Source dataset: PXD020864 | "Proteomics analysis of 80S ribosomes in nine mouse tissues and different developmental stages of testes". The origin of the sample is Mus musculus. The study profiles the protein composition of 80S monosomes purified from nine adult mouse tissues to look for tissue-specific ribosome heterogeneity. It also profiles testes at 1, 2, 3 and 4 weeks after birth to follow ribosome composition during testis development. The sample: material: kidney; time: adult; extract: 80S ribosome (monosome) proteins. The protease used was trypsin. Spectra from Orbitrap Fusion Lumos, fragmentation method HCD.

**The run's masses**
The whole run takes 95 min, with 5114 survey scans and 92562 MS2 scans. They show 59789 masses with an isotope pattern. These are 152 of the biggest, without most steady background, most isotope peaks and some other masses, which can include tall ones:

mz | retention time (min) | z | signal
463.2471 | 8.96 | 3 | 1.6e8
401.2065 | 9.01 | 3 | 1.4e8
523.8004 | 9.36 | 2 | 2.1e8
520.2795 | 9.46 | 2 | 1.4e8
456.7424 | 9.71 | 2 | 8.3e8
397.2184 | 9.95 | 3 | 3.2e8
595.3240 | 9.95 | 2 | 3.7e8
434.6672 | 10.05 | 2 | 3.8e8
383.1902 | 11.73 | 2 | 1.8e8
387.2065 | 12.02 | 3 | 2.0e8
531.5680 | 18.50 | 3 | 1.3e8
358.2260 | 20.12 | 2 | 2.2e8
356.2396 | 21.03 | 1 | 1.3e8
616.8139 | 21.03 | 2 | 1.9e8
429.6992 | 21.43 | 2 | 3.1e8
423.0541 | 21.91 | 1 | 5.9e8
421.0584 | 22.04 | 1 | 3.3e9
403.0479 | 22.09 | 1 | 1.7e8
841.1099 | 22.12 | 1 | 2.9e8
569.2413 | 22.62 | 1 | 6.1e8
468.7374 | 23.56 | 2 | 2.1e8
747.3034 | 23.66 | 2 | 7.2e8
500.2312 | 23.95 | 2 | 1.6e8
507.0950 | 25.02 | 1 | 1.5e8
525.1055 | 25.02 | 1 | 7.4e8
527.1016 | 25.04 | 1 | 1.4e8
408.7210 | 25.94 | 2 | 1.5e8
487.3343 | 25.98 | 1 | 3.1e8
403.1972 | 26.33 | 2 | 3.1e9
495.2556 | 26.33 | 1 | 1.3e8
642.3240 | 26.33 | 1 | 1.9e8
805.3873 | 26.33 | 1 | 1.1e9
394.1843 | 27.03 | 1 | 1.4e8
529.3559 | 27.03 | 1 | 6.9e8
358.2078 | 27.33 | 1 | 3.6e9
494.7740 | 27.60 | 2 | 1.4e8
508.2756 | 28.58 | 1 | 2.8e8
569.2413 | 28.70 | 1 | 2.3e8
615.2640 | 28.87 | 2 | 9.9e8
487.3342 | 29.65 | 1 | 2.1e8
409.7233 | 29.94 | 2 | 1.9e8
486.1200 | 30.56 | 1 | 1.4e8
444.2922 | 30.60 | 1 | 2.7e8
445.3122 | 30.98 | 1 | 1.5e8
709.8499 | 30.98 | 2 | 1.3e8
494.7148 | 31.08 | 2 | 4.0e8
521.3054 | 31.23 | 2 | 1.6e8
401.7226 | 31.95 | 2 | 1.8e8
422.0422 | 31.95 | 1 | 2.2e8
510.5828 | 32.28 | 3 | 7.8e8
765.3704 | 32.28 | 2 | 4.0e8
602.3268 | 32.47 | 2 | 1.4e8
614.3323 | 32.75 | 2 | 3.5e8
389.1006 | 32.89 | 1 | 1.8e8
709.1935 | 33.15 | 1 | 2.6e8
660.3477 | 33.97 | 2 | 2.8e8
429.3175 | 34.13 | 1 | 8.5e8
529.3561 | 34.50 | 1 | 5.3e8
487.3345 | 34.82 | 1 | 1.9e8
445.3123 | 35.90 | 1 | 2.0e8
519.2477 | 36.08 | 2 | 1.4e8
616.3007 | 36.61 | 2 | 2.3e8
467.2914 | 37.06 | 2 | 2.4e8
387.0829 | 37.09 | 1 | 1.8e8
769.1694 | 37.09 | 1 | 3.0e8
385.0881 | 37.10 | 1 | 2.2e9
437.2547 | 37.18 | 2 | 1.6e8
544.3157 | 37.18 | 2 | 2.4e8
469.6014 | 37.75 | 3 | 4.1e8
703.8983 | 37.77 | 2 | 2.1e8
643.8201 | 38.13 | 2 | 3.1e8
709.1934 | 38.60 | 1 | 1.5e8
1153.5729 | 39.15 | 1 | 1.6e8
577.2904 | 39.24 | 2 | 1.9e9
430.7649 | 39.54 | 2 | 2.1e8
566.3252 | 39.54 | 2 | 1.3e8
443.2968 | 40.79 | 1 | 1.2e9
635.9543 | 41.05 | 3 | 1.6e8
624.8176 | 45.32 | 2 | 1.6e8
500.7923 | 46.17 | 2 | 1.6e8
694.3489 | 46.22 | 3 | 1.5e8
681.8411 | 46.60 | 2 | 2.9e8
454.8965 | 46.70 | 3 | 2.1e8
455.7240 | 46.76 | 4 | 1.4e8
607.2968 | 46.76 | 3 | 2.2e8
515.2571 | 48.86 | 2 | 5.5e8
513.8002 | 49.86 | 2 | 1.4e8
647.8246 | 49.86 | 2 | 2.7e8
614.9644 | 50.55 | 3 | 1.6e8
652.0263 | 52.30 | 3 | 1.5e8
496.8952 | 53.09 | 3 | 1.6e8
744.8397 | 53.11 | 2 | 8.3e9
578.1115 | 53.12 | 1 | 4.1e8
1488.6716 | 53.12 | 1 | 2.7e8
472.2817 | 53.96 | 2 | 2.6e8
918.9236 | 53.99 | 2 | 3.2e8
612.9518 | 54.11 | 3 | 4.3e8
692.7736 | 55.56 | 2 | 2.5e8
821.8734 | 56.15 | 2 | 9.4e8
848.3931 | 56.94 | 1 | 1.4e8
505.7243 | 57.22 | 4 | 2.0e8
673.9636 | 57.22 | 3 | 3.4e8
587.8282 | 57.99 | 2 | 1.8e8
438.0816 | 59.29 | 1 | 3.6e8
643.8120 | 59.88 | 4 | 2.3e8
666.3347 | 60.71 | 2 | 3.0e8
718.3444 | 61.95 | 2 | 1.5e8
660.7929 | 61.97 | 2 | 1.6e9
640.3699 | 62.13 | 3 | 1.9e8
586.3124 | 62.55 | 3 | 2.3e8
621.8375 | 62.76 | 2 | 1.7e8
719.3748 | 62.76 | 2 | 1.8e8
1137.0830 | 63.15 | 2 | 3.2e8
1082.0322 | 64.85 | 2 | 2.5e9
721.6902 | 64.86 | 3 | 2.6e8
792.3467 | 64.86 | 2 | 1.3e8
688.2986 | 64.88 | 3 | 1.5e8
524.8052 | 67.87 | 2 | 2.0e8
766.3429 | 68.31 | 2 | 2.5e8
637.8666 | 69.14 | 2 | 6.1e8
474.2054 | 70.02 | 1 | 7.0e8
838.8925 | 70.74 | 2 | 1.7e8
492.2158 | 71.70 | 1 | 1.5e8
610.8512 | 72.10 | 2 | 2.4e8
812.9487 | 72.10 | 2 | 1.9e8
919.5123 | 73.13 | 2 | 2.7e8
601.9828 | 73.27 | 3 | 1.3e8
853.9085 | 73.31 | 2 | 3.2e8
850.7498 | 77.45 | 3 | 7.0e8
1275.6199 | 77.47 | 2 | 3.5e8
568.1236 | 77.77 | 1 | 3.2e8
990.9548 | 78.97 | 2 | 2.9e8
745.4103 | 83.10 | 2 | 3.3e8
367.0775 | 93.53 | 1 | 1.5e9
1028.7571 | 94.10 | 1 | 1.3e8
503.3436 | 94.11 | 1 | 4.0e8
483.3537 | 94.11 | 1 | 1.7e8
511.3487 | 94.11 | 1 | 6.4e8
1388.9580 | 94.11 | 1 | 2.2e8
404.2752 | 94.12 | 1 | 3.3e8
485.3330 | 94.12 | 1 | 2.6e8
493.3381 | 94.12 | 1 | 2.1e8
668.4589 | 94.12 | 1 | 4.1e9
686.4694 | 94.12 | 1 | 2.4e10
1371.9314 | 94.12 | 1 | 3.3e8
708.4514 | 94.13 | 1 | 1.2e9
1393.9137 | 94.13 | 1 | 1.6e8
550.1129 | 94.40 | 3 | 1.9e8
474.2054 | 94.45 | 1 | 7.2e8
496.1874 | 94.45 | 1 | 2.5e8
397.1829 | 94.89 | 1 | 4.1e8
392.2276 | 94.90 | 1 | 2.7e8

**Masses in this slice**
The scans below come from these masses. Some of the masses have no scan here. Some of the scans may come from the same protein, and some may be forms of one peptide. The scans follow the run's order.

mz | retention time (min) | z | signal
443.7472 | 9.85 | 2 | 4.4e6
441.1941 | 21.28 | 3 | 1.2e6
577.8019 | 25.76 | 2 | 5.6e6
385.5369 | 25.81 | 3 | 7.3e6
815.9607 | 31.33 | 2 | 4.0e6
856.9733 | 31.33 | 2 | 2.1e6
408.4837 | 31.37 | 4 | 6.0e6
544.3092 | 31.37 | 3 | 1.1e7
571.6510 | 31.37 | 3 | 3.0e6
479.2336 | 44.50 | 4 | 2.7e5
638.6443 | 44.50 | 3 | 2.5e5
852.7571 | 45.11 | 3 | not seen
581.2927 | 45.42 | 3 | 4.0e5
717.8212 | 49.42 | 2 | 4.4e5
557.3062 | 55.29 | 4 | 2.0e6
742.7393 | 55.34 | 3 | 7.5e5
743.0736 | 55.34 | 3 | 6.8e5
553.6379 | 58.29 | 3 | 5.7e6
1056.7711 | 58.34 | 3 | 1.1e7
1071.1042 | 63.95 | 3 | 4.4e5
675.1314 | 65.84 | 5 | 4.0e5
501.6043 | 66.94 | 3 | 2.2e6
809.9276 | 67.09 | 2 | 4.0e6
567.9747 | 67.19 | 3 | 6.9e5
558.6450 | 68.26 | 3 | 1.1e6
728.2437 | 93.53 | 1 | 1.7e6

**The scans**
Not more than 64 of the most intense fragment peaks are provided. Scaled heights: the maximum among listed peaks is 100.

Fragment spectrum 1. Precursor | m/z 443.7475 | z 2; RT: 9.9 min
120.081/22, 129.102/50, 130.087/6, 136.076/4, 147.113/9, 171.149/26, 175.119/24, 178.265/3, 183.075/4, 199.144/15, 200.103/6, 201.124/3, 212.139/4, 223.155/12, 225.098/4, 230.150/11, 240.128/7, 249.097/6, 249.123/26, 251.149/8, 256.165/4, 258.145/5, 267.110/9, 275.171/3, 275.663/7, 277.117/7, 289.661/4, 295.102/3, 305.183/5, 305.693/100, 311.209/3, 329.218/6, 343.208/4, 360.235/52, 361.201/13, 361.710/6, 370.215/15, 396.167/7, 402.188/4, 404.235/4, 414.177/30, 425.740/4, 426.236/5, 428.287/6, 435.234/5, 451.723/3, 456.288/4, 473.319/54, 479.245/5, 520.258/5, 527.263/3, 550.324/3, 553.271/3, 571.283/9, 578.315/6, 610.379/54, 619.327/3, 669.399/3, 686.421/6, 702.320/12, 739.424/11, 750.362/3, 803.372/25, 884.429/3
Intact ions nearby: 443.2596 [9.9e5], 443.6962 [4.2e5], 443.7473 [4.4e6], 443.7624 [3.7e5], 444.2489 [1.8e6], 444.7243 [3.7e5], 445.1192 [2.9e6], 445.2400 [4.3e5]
Peak identities:
- y1 +R, 175.119
- y3 +GK, 360.235
- y4 +I, 473.319
- y5 +H, 610.379
- y5^2, 305.693
- y6 +E, 739.424
- y6^2, 370.215
- b2 +FE, 277.117
- b3 +H, 414.177
- b4 +I, 527.263
- y3-NH3, 343.208
- y4-NH3, 456.288
- b3-H2O, 396.167
- a2, 249.123
- parent-NH3^2, 435.234
- internal HI-CO, 223.155
- internal EH-H2O, 249.097
- internal HI, 251.149
- internal EH, 267.110
- imm(F), 120.081
Interpretation: FEHIGKR
Probability: 98%

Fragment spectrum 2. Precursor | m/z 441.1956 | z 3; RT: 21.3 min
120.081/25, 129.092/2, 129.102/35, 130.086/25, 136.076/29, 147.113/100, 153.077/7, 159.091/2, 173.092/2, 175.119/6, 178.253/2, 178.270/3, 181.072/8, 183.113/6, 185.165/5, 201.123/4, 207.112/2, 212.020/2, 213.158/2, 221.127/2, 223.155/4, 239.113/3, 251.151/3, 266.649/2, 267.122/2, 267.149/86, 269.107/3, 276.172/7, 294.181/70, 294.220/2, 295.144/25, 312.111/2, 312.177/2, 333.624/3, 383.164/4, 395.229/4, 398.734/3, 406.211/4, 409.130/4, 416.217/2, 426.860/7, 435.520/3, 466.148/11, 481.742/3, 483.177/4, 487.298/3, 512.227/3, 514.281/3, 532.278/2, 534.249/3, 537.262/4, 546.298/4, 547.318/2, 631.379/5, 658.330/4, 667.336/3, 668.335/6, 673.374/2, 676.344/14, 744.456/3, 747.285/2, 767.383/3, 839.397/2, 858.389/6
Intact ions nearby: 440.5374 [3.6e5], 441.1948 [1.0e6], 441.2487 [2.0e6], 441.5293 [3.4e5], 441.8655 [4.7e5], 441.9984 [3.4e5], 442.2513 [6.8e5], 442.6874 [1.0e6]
Peak identities:
- y1 +K, 147.113
- y2 +F, 294.181
- y3 +T, 395.229
- y4^2 +H, 266.649
- y6 +GS, 676.344
- y7 +Y, 839.397
- b1 +[Carbamyl]-H, 181.072
- b2 +M, 312.111
- b4 +NG, 483.177
- y1-H2O, 129.102
- y1-NH3, 130.086
- y2-H2O, 276.172
- y4-H2O, 514.281
- y6-H2O, 658.330
- b3-NH3, 409.130
- b4-NH3, 466.148
- a1, 153.077
- parent-NH3^3, 435.520
- internal HT, 239.113
- imm(F), 120.081
- imm(Y), 136.076
Interpretation: [Carbamyl]-HMNGYGSHTFK
Probability: 90%

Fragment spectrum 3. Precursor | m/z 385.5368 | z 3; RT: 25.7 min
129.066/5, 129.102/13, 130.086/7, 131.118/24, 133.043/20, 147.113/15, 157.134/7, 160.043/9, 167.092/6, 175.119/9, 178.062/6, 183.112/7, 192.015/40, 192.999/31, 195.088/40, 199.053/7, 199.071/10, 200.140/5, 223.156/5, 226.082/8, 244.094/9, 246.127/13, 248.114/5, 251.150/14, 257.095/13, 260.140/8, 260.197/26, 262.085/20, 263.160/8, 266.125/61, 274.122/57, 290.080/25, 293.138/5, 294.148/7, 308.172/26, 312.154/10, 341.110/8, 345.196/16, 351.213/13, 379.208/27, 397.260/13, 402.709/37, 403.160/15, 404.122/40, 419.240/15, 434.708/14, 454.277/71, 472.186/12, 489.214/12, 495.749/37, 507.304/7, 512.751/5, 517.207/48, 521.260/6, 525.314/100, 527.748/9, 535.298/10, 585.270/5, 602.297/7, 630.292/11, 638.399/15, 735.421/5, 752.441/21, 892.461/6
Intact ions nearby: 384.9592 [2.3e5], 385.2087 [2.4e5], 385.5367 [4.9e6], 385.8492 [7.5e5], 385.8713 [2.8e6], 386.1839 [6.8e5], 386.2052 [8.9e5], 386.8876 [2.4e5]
Peak identities:
- y1 +K, 147.113
- y2 +L, 260.197
- y3 +H, 397.260
- y4 +G, 454.277
- y5 +A, 525.314
- y5^2, 263.160
- y6 +I, 638.399
- y7 +N, 752.441
- y9^2 +C[Carbamidomethyl]E, 521.260
- b2 +LC[Carbamidomethyl], 274.122
- b3 +E, 403.160
- b4 +N, 517.207
- b5 +I, 630.292
- y1-H2O, 129.102
- y1-NH3, 130.086
- y7-NH3, 735.421
- y9-NH3^2, 512.751
- b9-H2O^2, 495.749
- a2, 246.127
- a4, 489.214
- a5, 602.297
- internal AG, 129.066
- internal GH-CO, 167.092
- internal GH, 195.088
- internal HL-CO, 223.156
- internal EN-H2O, 226.082
- internal EN, 244.094
- internal HL, 251.150
- internal C[Carbamidomethyl]E-CO, 262.085
- internal AGH, 266.125
- internal C[Carbamidomethyl]E, 290.080
- internal GHL, 308.172
- internal IAGH, 379.208
- internal C[Carbamidomethyl]EN, 404.122
- imm(C(cam)), 133.043
Interpretation: LC[Carbamidomethyl]ENIAGHLK
Probability: 99%

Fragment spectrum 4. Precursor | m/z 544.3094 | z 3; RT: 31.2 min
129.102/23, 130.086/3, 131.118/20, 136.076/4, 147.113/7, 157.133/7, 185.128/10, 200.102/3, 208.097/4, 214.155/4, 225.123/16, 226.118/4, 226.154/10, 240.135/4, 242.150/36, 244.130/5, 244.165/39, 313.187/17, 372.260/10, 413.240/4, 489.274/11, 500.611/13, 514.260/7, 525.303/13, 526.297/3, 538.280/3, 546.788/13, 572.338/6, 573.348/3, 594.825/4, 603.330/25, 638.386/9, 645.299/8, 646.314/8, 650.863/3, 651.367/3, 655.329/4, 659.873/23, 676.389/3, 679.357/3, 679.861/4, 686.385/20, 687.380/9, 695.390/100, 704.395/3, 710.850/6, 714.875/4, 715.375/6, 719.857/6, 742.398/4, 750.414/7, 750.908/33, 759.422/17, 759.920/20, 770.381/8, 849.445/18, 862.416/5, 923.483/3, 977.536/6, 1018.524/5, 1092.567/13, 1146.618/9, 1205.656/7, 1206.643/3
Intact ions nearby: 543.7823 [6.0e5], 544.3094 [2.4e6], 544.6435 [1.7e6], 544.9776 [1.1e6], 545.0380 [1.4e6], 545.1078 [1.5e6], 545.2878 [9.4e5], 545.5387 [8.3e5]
Peak identities:
- y1 +K, 147.113
- y2 +P, 244.165
- y3 +K, 372.260
- y5 +AE, 572.338
- y6 +N, 686.385
- y7 +Y, 849.445
- y8 +K, 977.536
- y8^2, 489.274
- y9 +D, 1092.567
- y9^2, 546.788
- y10 +L, 1205.656
- y10^2, 603.330
- y11^2 +L, 659.873
- y12^2 +A, 695.390
- y13^2 +Q, 759.422
- b2 +IQ, 242.150
- b3 +A, 313.187
- y1-H2O, 129.102
- y1-NH3, 130.086
- y2-H2O, 226.154
- y9-NH3^2, 538.280
- y11-H2O^2, 650.863
- y13-H2O^2, 750.414
- y13-NH3^2, 750.908
- b2-NH3, 225.123
- a2, 214.155
- internal AL-CO, 157.133
- internal AL, 185.128
- internal QA, 200.102
- internal DK, 244.130
- internal ALLD, 413.240
- imm(Y), 136.076
- y11-H2O^2 M+1, 651.367
- y13^2 M+1, 759.920
Interpretation: IQALLDKYNAEKPK
Probability: 99%

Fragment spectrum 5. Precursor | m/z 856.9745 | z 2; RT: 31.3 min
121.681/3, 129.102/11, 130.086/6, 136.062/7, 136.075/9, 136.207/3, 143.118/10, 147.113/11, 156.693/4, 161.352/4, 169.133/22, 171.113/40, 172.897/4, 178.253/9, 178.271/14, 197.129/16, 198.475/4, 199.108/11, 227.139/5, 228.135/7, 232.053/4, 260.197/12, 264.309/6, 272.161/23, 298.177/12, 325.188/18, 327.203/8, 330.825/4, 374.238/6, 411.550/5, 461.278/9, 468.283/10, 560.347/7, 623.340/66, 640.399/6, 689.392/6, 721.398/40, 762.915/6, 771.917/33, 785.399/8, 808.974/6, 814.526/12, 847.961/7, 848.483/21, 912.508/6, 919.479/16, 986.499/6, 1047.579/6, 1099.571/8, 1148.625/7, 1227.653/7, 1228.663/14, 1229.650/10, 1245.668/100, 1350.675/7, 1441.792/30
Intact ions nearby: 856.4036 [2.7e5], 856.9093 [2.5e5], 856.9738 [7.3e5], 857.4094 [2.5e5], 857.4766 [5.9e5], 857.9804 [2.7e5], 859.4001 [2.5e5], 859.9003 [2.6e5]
Peak identities:
- y1 +K, 147.113
- y2 +L, 260.197
- y3 +N, 374.238
- y4 +S, 461.278
- y5 +V, 560.347
- y6 +E, 689.392
- y8 +TE, 919.479
- y9 +K, 1047.579
- y10 +T, 1148.625
- y11 +P, 1245.668
- y11^2, 623.340
- y13 +PV, 1441.792
- y13^2, 721.398
- y14^2 +T, 771.917
- b2 +AV, 171.113
- b3 +T, 272.161
- b5 +PV, 468.283
- y1-H2O, 129.102
- y1-NH3, 130.086
- y11-H2O, 1227.653
- y14-H2O^2, 762.915
- a2, 143.118
- parent-H2O^2, 847.961
- internal PV-CO, 169.133
- internal PV, 197.129
- internal TP, 199.108
- internal NL, 228.135
- internal VTP, 298.177
- internal PTK, 327.203
Interpretation: AVTPVPTKTEEVSNLK
Probability: 99%

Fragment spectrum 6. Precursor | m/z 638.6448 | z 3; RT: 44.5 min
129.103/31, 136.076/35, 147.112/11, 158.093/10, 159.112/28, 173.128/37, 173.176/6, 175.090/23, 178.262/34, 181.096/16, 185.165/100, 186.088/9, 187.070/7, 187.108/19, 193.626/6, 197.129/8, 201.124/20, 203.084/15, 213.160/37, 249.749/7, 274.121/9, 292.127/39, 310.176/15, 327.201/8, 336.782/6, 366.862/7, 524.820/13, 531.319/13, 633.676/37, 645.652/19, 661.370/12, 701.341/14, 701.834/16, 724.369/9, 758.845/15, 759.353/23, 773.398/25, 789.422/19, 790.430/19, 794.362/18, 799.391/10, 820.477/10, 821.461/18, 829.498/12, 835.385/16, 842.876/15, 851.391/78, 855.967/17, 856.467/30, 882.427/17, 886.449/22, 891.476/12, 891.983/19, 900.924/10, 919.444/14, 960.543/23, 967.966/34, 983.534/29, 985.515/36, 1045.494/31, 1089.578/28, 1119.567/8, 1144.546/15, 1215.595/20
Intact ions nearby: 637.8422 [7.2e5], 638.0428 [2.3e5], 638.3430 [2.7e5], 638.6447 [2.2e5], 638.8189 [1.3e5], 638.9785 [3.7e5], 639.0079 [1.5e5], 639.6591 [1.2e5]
Peak identities:
- y1 +K, 147.112
- y2 +Y, 310.176
- y6, 882.427
- y7 +Y, 1045.494
- y8 +V, 1144.546
- y9 +A, 1215.595
- y11^2 +GE, 701.341
- y12^2 +D, 758.845
- y13^2 +A, 794.362
- y14^2 +N, 851.391
- y15^2 +V, 900.924
- b2 +LV, 213.160
- b3 +N, 327.201
- y1-H2O, 129.103
- y14-NH3^2, 842.876
- a2, 185.165
- imm(Y), 136.076
- y12^2 M+1, 759.353
Interpretation: LVNADGEAVYC[Carbamidomethyl]KFHYK
Probability: 99%

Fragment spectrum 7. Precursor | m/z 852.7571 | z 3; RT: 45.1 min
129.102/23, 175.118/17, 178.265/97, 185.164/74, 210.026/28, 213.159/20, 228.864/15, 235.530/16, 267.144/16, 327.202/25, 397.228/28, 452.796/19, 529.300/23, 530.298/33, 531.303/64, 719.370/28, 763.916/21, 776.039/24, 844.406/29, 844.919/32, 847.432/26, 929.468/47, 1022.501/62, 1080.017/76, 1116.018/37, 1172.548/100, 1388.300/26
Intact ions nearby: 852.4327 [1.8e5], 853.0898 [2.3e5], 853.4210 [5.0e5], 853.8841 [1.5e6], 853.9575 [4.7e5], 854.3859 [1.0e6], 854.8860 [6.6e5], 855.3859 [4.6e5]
Relative to scan 6, this peptide measures about 642.34 Da heavier. Shared peaks include scan 6's b2 and b3. Moved by the same mass, divided by the ion's charge: that scan's y11^2 to 1022.501 (y17^2 here), y12^2 to 1080.017 (y18^2 here), y14^2 to 1172.548 (y20^2 here).
Peak identities:
- y15^2, 929.468
- y17^2 +GE, 1022.501
- y18^2 +D, 1080.017
- y20^2 +NA, 1172.548
- b2 +LV, 213.159
- b3 +N, 327.202
- y1-H2O, 129.102
- a2, 185.164
Interpretation: LVNADGEAVYC[Carbamidomethyl]KFHYKTDQGIK
Probability: 90%

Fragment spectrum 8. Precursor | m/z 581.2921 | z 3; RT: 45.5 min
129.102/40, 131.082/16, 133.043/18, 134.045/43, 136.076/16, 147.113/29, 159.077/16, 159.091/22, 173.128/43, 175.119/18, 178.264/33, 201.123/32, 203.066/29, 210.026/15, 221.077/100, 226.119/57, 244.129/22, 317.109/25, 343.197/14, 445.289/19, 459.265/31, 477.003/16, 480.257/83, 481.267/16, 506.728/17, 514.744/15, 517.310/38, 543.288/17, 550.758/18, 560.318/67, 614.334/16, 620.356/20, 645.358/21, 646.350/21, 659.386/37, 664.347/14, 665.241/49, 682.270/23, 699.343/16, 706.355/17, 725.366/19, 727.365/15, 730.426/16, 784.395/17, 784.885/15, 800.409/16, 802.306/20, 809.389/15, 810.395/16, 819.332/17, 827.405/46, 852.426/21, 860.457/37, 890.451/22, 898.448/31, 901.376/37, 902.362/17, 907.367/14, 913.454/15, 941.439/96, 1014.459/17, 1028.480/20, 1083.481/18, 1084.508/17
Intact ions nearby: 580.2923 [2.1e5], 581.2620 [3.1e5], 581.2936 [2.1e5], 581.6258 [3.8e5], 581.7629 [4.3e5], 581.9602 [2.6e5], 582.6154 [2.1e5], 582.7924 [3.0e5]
Peak identities:
- y1 +R, 175.119
- y3 +VK[Carbamyl], 445.289
- y4 +D, 560.318
- y5 +V, 659.386
- y6 +A, 730.426
- y7 +C[Carbamidomethyl], 890.451
- b2 +SA, 159.077
- b8, 852.426
- b9^2 +C[Carbamidomethyl], 506.728
- b10 +A, 1083.481
- b14^2, 784.395
- y4-NH3, 543.288
- b7-H2O, 706.355
- a2, 131.082
- imm(C(cam)), 133.043
Interpretation: SALEHSVQC[Carbamidomethyl]AVDVK[Carbamyl]R
Probability: 90%

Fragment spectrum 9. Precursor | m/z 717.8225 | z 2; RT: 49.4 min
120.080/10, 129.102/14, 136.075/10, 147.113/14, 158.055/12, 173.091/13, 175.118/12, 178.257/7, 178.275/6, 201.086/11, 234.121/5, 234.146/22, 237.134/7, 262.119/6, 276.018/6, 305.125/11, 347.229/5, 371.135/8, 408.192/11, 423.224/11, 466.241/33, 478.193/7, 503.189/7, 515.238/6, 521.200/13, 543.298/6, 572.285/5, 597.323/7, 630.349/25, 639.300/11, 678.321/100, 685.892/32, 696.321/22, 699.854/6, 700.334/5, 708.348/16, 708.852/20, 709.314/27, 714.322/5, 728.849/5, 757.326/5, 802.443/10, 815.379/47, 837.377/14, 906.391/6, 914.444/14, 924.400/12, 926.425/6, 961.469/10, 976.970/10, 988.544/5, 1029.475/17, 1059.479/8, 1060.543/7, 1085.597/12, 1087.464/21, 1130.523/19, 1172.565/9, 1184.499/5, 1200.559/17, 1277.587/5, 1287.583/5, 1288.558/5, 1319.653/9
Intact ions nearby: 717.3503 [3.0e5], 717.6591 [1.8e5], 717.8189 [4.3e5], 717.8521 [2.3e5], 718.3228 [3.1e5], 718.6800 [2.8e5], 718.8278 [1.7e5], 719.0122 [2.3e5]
Peak identities:
- y1 +R, 175.118
- y4 +YGA, 466.241
- y6 +PD, 678.321
- y7 +H, 815.379
- y7^2, 408.192
- y8 +V, 914.444
- y9 +D, 1029.475
- y9^2, 515.238
- y10 +T, 1130.523
- y11 +F, 1277.587
- y11^2, 639.300
- b1 +[Carbamyl]-N, 158.055
- b2 +F, 305.125
- b4 +TD, 521.200
- b6 +VH, 757.326
- b4-H2O, 503.189
- parent-NH3^2, 709.314
- internal VH, 237.134
- imm(F), 120.080
- imm(Y), 136.075
Interpretation: [Carbamyl]-NFTDVHPDYGAR
Probability: 90%

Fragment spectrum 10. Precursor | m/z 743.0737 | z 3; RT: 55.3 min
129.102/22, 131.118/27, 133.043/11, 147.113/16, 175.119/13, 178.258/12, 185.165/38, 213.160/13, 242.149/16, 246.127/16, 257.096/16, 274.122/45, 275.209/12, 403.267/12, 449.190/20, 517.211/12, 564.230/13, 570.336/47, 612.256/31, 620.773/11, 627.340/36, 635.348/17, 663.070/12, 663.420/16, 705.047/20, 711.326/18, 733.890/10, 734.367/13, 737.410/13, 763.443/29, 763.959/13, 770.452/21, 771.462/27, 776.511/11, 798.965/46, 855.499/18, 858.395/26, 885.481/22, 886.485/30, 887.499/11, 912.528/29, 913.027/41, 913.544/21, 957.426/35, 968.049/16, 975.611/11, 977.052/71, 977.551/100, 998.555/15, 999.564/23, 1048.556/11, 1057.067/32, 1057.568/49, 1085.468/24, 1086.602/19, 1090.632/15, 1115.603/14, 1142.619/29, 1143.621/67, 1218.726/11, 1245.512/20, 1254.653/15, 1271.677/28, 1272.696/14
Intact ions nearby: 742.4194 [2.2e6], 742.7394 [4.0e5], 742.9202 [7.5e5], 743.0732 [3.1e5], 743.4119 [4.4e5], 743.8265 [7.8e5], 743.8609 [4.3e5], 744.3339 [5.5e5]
Peak identities:
- y1 +K, 147.113
- y2 +K, 275.209
- y3 +Q, 403.267
- y5 +FI, 663.420
- y6 +L, 776.511
- y8 +AQ, 975.611
- y9 +D, 1090.632
- y10 +K, 1218.726
- y13^2 +GHL, 763.443
- y14^2 +A, 798.965
- y15^2 +I, 855.499
- y16^2 +N, 912.528
- y17^2 +E, 977.052
- y18^2 +C[Carbamidomethyl], 1057.067
- y18^3, 705.047
- b2 +LC[Carbamidomethyl], 274.122
- b4 +EN, 517.211
- y1-H2O, 129.102
- y17-H2O^2, 968.049
- y18-NH3^2, 1048.556
- a2, 246.127
- internal IAG, 242.149
- imm(C(cam)), 133.043
- y16^2 M+1, 913.027
- y17^2 M+1, 977.551
- y18^2 M+1, 1057.568
Interpretation: LC[Carbamidomethyl]ENIAGHLKDAQLFIQKK with an M+1 precursor
Probability: 99%

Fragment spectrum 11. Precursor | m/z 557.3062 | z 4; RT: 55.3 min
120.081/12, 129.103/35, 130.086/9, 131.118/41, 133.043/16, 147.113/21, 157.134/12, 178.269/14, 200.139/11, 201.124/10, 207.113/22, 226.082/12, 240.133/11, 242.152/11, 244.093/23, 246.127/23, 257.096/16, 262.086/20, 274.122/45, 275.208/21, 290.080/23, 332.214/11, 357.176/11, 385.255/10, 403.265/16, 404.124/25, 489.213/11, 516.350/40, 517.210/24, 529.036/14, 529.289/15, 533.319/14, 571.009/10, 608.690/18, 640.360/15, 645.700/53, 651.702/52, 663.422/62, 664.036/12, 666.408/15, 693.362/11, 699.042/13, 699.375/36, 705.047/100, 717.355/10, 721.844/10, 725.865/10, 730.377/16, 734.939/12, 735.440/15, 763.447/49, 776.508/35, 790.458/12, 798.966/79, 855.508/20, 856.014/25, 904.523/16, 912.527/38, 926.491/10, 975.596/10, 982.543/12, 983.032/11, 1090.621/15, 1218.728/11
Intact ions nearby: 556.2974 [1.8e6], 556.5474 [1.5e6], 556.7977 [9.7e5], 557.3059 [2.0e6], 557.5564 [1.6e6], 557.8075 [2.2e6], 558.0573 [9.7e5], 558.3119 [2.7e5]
Against scan 3, this peptide measures about 1071.61 Da heavier. Recurring here: scan 3's b2, b4 and y1. Shifted by that mass, divided by the ion's charge: that scan's y5^2 to 798.966 (y14^2 here).
Peak identities:
- y1 +K, 147.113
- y2 +K, 275.208
- y3 +Q, 403.265
- y4 +I, 516.350
- y5 +F, 663.422
- y5^2, 332.214
- y6 +L, 776.508
- y8 +AQ, 975.596
- y9 +D, 1090.621
- y10 +K, 1218.728
- y11^2 +L, 666.408
- y12^2 +H, 734.939
- y13^2 +G, 763.447
- y14^2 +A, 798.966
- y15^2 +I, 855.508
- y16^2 +N, 912.527
- y16^3, 608.690
- y17^3 +E, 651.702
- y18^3 +C[Carbamidomethyl], 705.047
- y18^4, 529.036
- b2 +LC[Carbamidomethyl], 274.122
- b4 +EN, 517.210
- b13^2, 725.865
- y1-H2O, 129.103
- y1-NH3, 130.086
- y3-H2O, 385.255
- y14-NH3^2, 790.458
- b13-NH3^2, 717.355
- a2, 246.127
- a4, 489.213
- internal EN-H2O, 226.082
- internal QL, 242.152
- internal EN, 244.093
- internal C[Carbamidomethyl]E-CO, 262.086
- internal C[Carbamidomethyl]E, 290.080
- internal ENI, 357.176
- internal C[Carbamidomethyl]EN, 404.124
- imm(F), 120.081
- imm(C(cam)), 133.043
- y18^4 M+1, 529.289
- y12^2 M+1, 735.440
- y15^2 M+1, 856.014
Interpretation: LC[Carbamidomethyl]ENIAGHLKDAQLFIQKK
Probability: 99%

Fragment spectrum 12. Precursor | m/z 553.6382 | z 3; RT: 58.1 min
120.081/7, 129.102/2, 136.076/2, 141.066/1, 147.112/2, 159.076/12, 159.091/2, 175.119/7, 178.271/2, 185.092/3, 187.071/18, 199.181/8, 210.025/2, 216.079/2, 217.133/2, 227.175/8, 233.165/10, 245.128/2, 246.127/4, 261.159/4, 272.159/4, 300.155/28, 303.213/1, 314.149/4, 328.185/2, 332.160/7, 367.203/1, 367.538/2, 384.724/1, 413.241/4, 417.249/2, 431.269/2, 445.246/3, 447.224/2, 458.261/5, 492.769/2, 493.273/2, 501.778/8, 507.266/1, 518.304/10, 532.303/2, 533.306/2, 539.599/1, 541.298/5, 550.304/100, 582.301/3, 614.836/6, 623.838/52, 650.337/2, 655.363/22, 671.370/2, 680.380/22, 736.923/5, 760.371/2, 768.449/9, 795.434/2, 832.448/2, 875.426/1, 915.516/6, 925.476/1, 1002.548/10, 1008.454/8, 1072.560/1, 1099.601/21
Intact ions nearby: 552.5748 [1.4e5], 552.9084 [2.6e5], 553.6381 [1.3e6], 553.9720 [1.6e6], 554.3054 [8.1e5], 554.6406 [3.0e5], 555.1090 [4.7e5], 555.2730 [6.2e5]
Peak identities:
- y1 +R, 175.119
- y2 +K, 303.213
- y3 +Q, 431.269
- y4 +S, 518.304
- y5 +H, 655.363
- y5^2, 328.185
- y6 +I, 768.449
- y6^2, 384.724
- y7 +F, 915.516
- y7^2, 458.261
- y8 +S, 1002.548
- y8^2, 501.778
- y9 +P, 1099.601
- y9^2, 550.304
- y10^2 +F, 623.838
- y11^2 +L, 680.380
- y12^2 +I, 736.923
- b2 +DA, 187.071
- b3 +I, 300.155
- b4 +L, 413.241
- y8-H2O^2, 492.769
- y9-H2O^2, 541.298
- y10-H2O^2, 614.836
- y11-H2O^2, 671.370
- a2, 159.076
- a3, 272.159
- internal PS, 185.092
- internal IL-CO, 199.181
- internal FP-CO, 217.133
- internal IL, 227.175
- internal LF-CO, 233.165
- internal FP, 245.128
- internal LF, 261.159
- internal FPS-H2O, 314.149
- internal FPS, 332.160
- internal LFPS, 445.246
- internal PSFIH, 582.301
- imm(F), 120.081
- y8-H2O^2 M+1, 493.273
Interpretation: DAILFPSFIHSQKR
Probability: 50%
Close rivals: DALLFPSFIHSQKR (confidence 50%)

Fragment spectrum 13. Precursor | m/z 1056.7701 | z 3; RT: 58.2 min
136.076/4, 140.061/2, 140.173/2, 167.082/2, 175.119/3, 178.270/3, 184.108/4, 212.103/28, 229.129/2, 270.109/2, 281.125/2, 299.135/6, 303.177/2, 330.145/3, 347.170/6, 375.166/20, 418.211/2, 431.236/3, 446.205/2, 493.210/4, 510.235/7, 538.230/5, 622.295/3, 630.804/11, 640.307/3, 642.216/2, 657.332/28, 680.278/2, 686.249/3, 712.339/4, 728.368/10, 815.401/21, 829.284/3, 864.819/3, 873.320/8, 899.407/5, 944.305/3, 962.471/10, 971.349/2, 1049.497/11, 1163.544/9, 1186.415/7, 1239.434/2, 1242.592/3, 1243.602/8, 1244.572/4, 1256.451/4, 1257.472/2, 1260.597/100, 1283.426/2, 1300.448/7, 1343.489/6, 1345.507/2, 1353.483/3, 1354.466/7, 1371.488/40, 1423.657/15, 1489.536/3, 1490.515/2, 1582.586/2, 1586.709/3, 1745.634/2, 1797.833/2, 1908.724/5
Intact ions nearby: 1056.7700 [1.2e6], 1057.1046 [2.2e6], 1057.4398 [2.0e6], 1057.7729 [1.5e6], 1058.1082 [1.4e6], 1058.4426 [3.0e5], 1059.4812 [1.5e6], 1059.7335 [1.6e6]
Peak identities:
- y1 +R, 175.119
- y2 +Q, 303.177
- y3 +Q, 431.236
- y5 +PE, 657.332
- y6 +A, 728.368
- y7 +S, 815.401
- y8 +F, 962.471
- y9 +S, 1049.497
- y10 +N, 1163.544
- y11 +P, 1260.597
- y11^2, 630.804
- y12 +Y, 1423.657
- y12^2, 712.339
- y13 +Y, 1586.709
- y15 +PN, 1797.833
- y15^2, 899.407
- b3 +DGP, 270.109
- b7, 829.284
- b8 +D, 944.305
- b10 +NQ, 1186.415
- b12 +GG, 1300.448
- b13 +A, 1371.488
- b13^2, 686.249
- b15 +PN, 1582.586
- b16 +Y, 1745.634
- b16^2, 873.320
- b17 +Y, 1908.724
- y5-NH3, 640.307
- y11-H2O, 1242.592
- y11-NH3^2, 622.295
- b12-NH3, 1283.426
- b12-NH3^2, 642.216
- b13-H2O, 1353.483
- b13-NH3, 1354.466
- b16-NH3^2, 864.819
- a13, 1343.489
- internal PN-CO, 184.108
- internal PN, 212.103
- internal PNS-H2O, 281.125
- internal PNS, 299.135
- internal PNY, 375.166
- internal APNY, 446.205
- internal PNYY, 538.230
- imm(Y), 136.076
Interpretation: DGPMC[Carbamidomethyl]MHDNQGGAPNYYPNSFSAPEQQR
Probability: 99%

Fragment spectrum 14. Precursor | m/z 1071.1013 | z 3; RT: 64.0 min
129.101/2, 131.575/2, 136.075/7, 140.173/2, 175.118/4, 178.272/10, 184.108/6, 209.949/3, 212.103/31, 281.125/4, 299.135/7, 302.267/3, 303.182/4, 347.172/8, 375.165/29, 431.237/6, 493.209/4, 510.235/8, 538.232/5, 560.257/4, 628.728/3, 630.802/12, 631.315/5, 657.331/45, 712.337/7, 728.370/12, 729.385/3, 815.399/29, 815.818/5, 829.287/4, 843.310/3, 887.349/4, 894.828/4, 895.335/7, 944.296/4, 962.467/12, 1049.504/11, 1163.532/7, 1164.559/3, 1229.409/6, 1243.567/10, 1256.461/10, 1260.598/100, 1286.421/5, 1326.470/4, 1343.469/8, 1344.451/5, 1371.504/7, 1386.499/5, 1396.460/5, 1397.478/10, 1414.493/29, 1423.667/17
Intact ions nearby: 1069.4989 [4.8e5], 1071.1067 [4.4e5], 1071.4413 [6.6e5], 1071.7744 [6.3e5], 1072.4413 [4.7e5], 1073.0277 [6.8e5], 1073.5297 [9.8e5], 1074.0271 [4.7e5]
Peak identities: nothing assigned
Interpretation: no confident match

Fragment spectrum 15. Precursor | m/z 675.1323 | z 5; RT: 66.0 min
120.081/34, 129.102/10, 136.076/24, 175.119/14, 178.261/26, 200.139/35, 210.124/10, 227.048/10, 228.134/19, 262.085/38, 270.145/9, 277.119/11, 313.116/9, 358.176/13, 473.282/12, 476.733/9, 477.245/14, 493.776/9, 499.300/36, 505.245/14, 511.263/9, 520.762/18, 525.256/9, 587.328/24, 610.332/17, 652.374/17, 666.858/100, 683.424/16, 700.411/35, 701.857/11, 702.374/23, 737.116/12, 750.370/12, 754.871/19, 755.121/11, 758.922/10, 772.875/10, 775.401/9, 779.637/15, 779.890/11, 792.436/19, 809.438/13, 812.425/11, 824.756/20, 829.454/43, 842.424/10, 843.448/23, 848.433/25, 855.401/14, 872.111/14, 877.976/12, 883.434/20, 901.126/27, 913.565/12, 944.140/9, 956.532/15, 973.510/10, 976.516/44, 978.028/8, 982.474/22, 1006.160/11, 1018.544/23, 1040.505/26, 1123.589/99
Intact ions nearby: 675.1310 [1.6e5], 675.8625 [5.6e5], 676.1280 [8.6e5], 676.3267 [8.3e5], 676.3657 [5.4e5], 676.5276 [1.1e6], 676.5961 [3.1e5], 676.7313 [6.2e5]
Peak identities:
- y6, 652.374
- y9 +PMC[Carbamidomethyl], 1040.505
- y9^2, 520.762
- y13^2, 772.875
- b4, 511.263
- b5 +V, 610.332
- b8 +LSY, 973.510
- y1-H2O, 129.102
- b7-H2O, 792.436
- imm(F), 120.081
- imm(Y), 136.076
Interpretation: ERPQVLSYPGTGHYIEPPYFPMC[Carbamidomethyl]PASLHK
Probability: 90%
Probably mixed in: QVFFELNGQLR, 2+, precursor 675.86. Ions: y1 175.119, b2 228.134, y4 473.282, y5 587.328, y6 700.411, y7 829.454, y9 1123.589

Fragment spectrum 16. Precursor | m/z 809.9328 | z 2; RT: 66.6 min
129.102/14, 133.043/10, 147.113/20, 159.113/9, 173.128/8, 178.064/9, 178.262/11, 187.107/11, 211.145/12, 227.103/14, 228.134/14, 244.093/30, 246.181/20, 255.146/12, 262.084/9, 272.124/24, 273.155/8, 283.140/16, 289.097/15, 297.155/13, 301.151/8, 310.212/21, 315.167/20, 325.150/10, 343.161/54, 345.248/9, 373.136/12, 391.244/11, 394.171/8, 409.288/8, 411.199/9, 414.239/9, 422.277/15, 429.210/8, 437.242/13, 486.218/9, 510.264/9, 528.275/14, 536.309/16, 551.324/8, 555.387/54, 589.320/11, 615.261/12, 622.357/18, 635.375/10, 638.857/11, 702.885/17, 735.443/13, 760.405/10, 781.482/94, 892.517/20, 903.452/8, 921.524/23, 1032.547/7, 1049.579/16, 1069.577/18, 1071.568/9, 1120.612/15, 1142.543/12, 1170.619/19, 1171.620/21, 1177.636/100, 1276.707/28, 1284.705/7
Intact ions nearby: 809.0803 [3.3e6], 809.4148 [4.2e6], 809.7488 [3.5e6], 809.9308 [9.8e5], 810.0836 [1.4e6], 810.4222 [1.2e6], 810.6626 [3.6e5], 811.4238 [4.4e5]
Peak identities:
- y1 +K, 147.113
- y10, 1049.579
- y11 +Q, 1177.636
- y11^2, 589.320
- y12 +V, 1276.707
- y12^2, 638.857
- b2 +EN, 244.093
- b3 +V, 343.161
- y1-H2O, 129.102
- y10-NH3, 1032.547
- b3-H2O, 325.150
- a3, 315.167
Interpretation: ENVVQSVTSVAEKTK
Probability: 90%
Probably mixed in: GGSVQVLEDQELTC[Carbamidomethyl]QPEPLVVK, 3+, precursor 809.08. Ions: y2 246.181, b4 301.151, y3 345.248, b5 429.210, b6 528.275, y5 555.387, y7 781.482, y10 1170.619

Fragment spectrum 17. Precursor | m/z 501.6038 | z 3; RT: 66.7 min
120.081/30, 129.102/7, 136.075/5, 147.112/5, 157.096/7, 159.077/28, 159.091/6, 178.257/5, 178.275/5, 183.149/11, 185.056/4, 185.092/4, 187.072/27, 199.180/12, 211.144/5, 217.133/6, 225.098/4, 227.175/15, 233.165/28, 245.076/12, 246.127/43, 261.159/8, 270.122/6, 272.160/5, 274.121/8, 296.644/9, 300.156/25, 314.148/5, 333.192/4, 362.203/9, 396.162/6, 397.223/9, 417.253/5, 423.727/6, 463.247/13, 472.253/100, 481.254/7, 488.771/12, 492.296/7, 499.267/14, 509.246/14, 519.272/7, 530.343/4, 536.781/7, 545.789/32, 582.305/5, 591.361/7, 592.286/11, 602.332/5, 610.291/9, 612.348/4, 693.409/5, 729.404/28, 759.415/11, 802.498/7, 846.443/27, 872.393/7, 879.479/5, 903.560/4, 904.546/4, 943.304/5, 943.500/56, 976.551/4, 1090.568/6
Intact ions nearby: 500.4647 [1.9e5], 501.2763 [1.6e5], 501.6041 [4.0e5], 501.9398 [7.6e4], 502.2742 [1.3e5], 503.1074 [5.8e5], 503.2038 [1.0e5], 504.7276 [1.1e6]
Peak identities:
- y1 +K, 147.112
- y3 +SQ, 362.203
- y4 +H, 499.267
- y5 +I, 612.348
- y6 +F, 759.415
- y7 +S, 846.443
- y7^2, 423.727
- y8 +P, 943.500
- y8^2, 472.253
- y9 +F, 1090.568
- y9^2, 545.789
- y10^2 +L, 602.332
- b2 +DA, 187.072
- b3 +I, 300.156
- y1-H2O, 129.102
- y4-H2O, 481.254
- y8-H2O^2, 463.247
- y9-H2O^2, 536.781
- a2, 159.077
- a3, 272.160
- internal PS-CO, 157.096
- internal PS, 185.092
- internal IL-CO, 199.180
- internal HS, 225.098
- internal IL, 227.175
- internal LF-CO, 233.165
- internal LF, 261.159
- internal PSFIH, 582.305
- imm(F), 120.081
Interpretation: DAILFPSFIHSQK
Probability: 50%
Close rivals: DALLFPSFIHSQK (confidence 50%)

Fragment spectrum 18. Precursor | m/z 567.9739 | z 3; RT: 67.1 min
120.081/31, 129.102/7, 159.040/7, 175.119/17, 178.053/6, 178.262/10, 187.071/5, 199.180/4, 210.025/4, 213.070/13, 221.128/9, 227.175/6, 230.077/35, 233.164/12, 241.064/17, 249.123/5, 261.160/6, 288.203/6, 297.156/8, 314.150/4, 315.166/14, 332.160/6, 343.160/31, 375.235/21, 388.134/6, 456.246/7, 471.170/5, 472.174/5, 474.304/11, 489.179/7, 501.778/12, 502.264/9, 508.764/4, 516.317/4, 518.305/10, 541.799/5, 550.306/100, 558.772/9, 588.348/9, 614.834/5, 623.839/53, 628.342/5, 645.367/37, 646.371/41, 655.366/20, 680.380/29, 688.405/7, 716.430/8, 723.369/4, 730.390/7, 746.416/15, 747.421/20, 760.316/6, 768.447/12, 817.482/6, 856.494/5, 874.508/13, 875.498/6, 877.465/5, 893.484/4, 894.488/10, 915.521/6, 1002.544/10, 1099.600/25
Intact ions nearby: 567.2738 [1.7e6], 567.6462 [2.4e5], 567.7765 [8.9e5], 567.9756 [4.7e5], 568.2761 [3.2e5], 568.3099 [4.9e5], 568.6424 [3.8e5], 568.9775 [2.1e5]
Peak identities:
- y1 +R, 175.119
- y4 +SQK, 518.305
- y5 +H, 655.366
- y6 +I, 768.447
- y7 +F, 915.521
- y8 +S, 1002.544
- y8^2, 501.778
- y9 +P, 1099.600
- y9^2, 550.306
- y10^2 +F, 623.839
- y11^2 +L, 680.380
- b1 +[Carbamyl]-D, 159.040
- b2 +A, 230.077
- b3 +I, 343.160
- b4 +L, 456.246
- y10-H2O^2, 614.834
- a3, 315.166
- internal IL-CO, 199.180
- internal IL, 227.175
- internal LF-CO, 233.164
- internal LF, 261.160
- internal FPS-H2O, 314.150
- internal FPS, 332.160
- imm(F), 120.081
Interpretation: [Carbamyl]-DAILFPSFIHSQKR
Probability: 45%
Close rivals: [Carbamyl]-DALLFPSFIHSQKR (confidence 45%)

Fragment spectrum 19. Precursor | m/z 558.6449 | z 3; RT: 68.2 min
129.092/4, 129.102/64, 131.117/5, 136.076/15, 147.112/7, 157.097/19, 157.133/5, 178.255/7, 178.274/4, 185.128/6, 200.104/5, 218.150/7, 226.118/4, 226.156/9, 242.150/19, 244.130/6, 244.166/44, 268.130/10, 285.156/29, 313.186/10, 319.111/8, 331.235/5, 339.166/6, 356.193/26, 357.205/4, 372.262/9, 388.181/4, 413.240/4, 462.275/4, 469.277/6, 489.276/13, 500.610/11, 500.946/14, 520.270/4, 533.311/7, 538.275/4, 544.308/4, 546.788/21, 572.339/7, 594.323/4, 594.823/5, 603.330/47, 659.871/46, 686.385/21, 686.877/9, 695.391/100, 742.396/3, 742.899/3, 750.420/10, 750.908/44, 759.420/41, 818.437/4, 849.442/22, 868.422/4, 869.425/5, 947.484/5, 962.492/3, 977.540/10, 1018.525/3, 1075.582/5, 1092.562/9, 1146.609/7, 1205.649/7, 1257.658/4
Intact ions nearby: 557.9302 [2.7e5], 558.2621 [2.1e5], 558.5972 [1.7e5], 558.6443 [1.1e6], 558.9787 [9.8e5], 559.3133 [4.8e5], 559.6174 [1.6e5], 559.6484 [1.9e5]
Relative to scan 4, this peptide measures about 43.01 Da heavier. Shared peaks include scan 4's y8^2, y9, y9^2, y10, y10^2, y11^2, y12^2 and y13^2. Moved by the same mass: scan 4's b2 to 285.156, b3 to 356.193.
Peak identities:
- y1 +K, 147.112
- y2 +P, 244.166
- y3 +K, 372.262
- y5 +AE, 572.339
- y6 +N, 686.385
- y7 +Y, 849.442
- y8 +K, 977.540
- y8^2, 489.276
- y9 +D, 1092.562
- y9^2, 546.788
- y10 +L, 1205.649
- y10^2, 603.330
- y11^2 +L, 659.871
- y12^2 +A, 695.391
- y13^2 +Q, 759.420
- b1 +[Carbamyl]-I, 157.097
- b2 +Q, 285.156
- b3 +A, 356.193
- b4 +L, 469.277
- b7^2 +LDK, 413.240
- y2-H2O, 226.156
- y4-H2O^2, 242.150
- y9-NH3^2, 538.275
- y10-H2O^2, 594.323
- y10-NH3^2, 594.823
- y12-NH3^2, 686.877
- y13-H2O^2, 750.420
- y13-NH3^2, 750.908
- b2-NH3, 268.130
- b3-NH3, 339.166
- a1, 129.102
- internal AL-CO, 157.133
- internal AL, 185.128
- internal QA, 200.104
- internal DK, 244.130
- internal QAL, 313.186
- imm(Y), 136.076
Interpretation: [Carbamyl]-IQALLDKYNAEKPK
Probability: 75%

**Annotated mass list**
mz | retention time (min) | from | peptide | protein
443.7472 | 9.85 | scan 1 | FEHIGKR | Cat
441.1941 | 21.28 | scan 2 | [Carbamyl]-HMNGYGSHTFK | Cat
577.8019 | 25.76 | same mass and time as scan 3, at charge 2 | LC[Carbamidomethyl]ENIAGHLK | Cat
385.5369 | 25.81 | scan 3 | LC[Carbamidomethyl]ENIAGHLK | Cat
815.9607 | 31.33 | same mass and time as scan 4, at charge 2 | IQALLDKYNAEKPK | Cat
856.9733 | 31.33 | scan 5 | AVTPVPTKTEEVSNLK | Larp1
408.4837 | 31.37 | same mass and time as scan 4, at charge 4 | IQALLDKYNAEKPK | Cat
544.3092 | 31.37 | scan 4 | IQALLDKYNAEKPK | Cat
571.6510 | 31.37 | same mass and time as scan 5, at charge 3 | AVTPVPTKTEEVSNLK | Larp1
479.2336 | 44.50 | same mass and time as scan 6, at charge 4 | LVNADGEAVYC[Carbamidomethyl]KFHYK | Cat
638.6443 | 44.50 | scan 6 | LVNADGEAVYC[Carbamidomethyl]KFHYK | Cat
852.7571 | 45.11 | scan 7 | LVNADGEAVYC[Carbamidomethyl]KFHYKTDQGIK | Cat
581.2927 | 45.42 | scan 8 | SALEHSVQC[Carbamidomethyl]AVDVK[Carbamyl]R | Cat
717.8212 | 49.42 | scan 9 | [Carbamyl]-NFTDVHPDYGAR | Cat
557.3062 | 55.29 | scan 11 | LC[Carbamidomethyl]ENIAGHLKDAQLFIQKK | Cat
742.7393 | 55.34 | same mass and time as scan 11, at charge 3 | LC[Carbamidomethyl]ENIAGHLKDAQLFIQKK | Cat
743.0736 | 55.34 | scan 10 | LC[Carbamidomethyl]ENIAGHLKDAQLFIQKK with an M+1 precursor | Cat
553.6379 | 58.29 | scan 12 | DAILFPSFIHSQKR (I or L uncertain) | Cat
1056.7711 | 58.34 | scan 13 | DGPMC[Carbamidomethyl]MHDNQGGAPNYYPNSFSAPEQQR | Cat
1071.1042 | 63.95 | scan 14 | unassigned | -
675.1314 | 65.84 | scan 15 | ERPQVLSYPGTGHYIEPPYFPMC[Carbamidomethyl]PASLHK | Acot4
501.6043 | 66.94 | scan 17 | DAILFPSFIHSQK (I or L uncertain) | Cat
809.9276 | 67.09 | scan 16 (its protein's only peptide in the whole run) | ENVVQSVTSVAEKTK | Sncg (rests on one peptide)
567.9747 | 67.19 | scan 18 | [Carbamyl]-DAILFPSFIHSQKR (I or L uncertain) | Cat
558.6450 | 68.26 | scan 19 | [Carbamyl]-IQALLDKYNAEKPK (uncertain) | Cat, if the peptide is right
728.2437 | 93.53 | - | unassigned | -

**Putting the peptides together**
- Scans 1, 2, 3, 4, 6, 7, 8, 9, 10, 11, 12, 13, 17 and 18: 12 peptides of Catalase (Cat, P24270). These scans cover residues 100-106, 157-170, 211-243, 389-431, 459-477 and 481-506 of its 527 residues. Scan 19 may belong here too.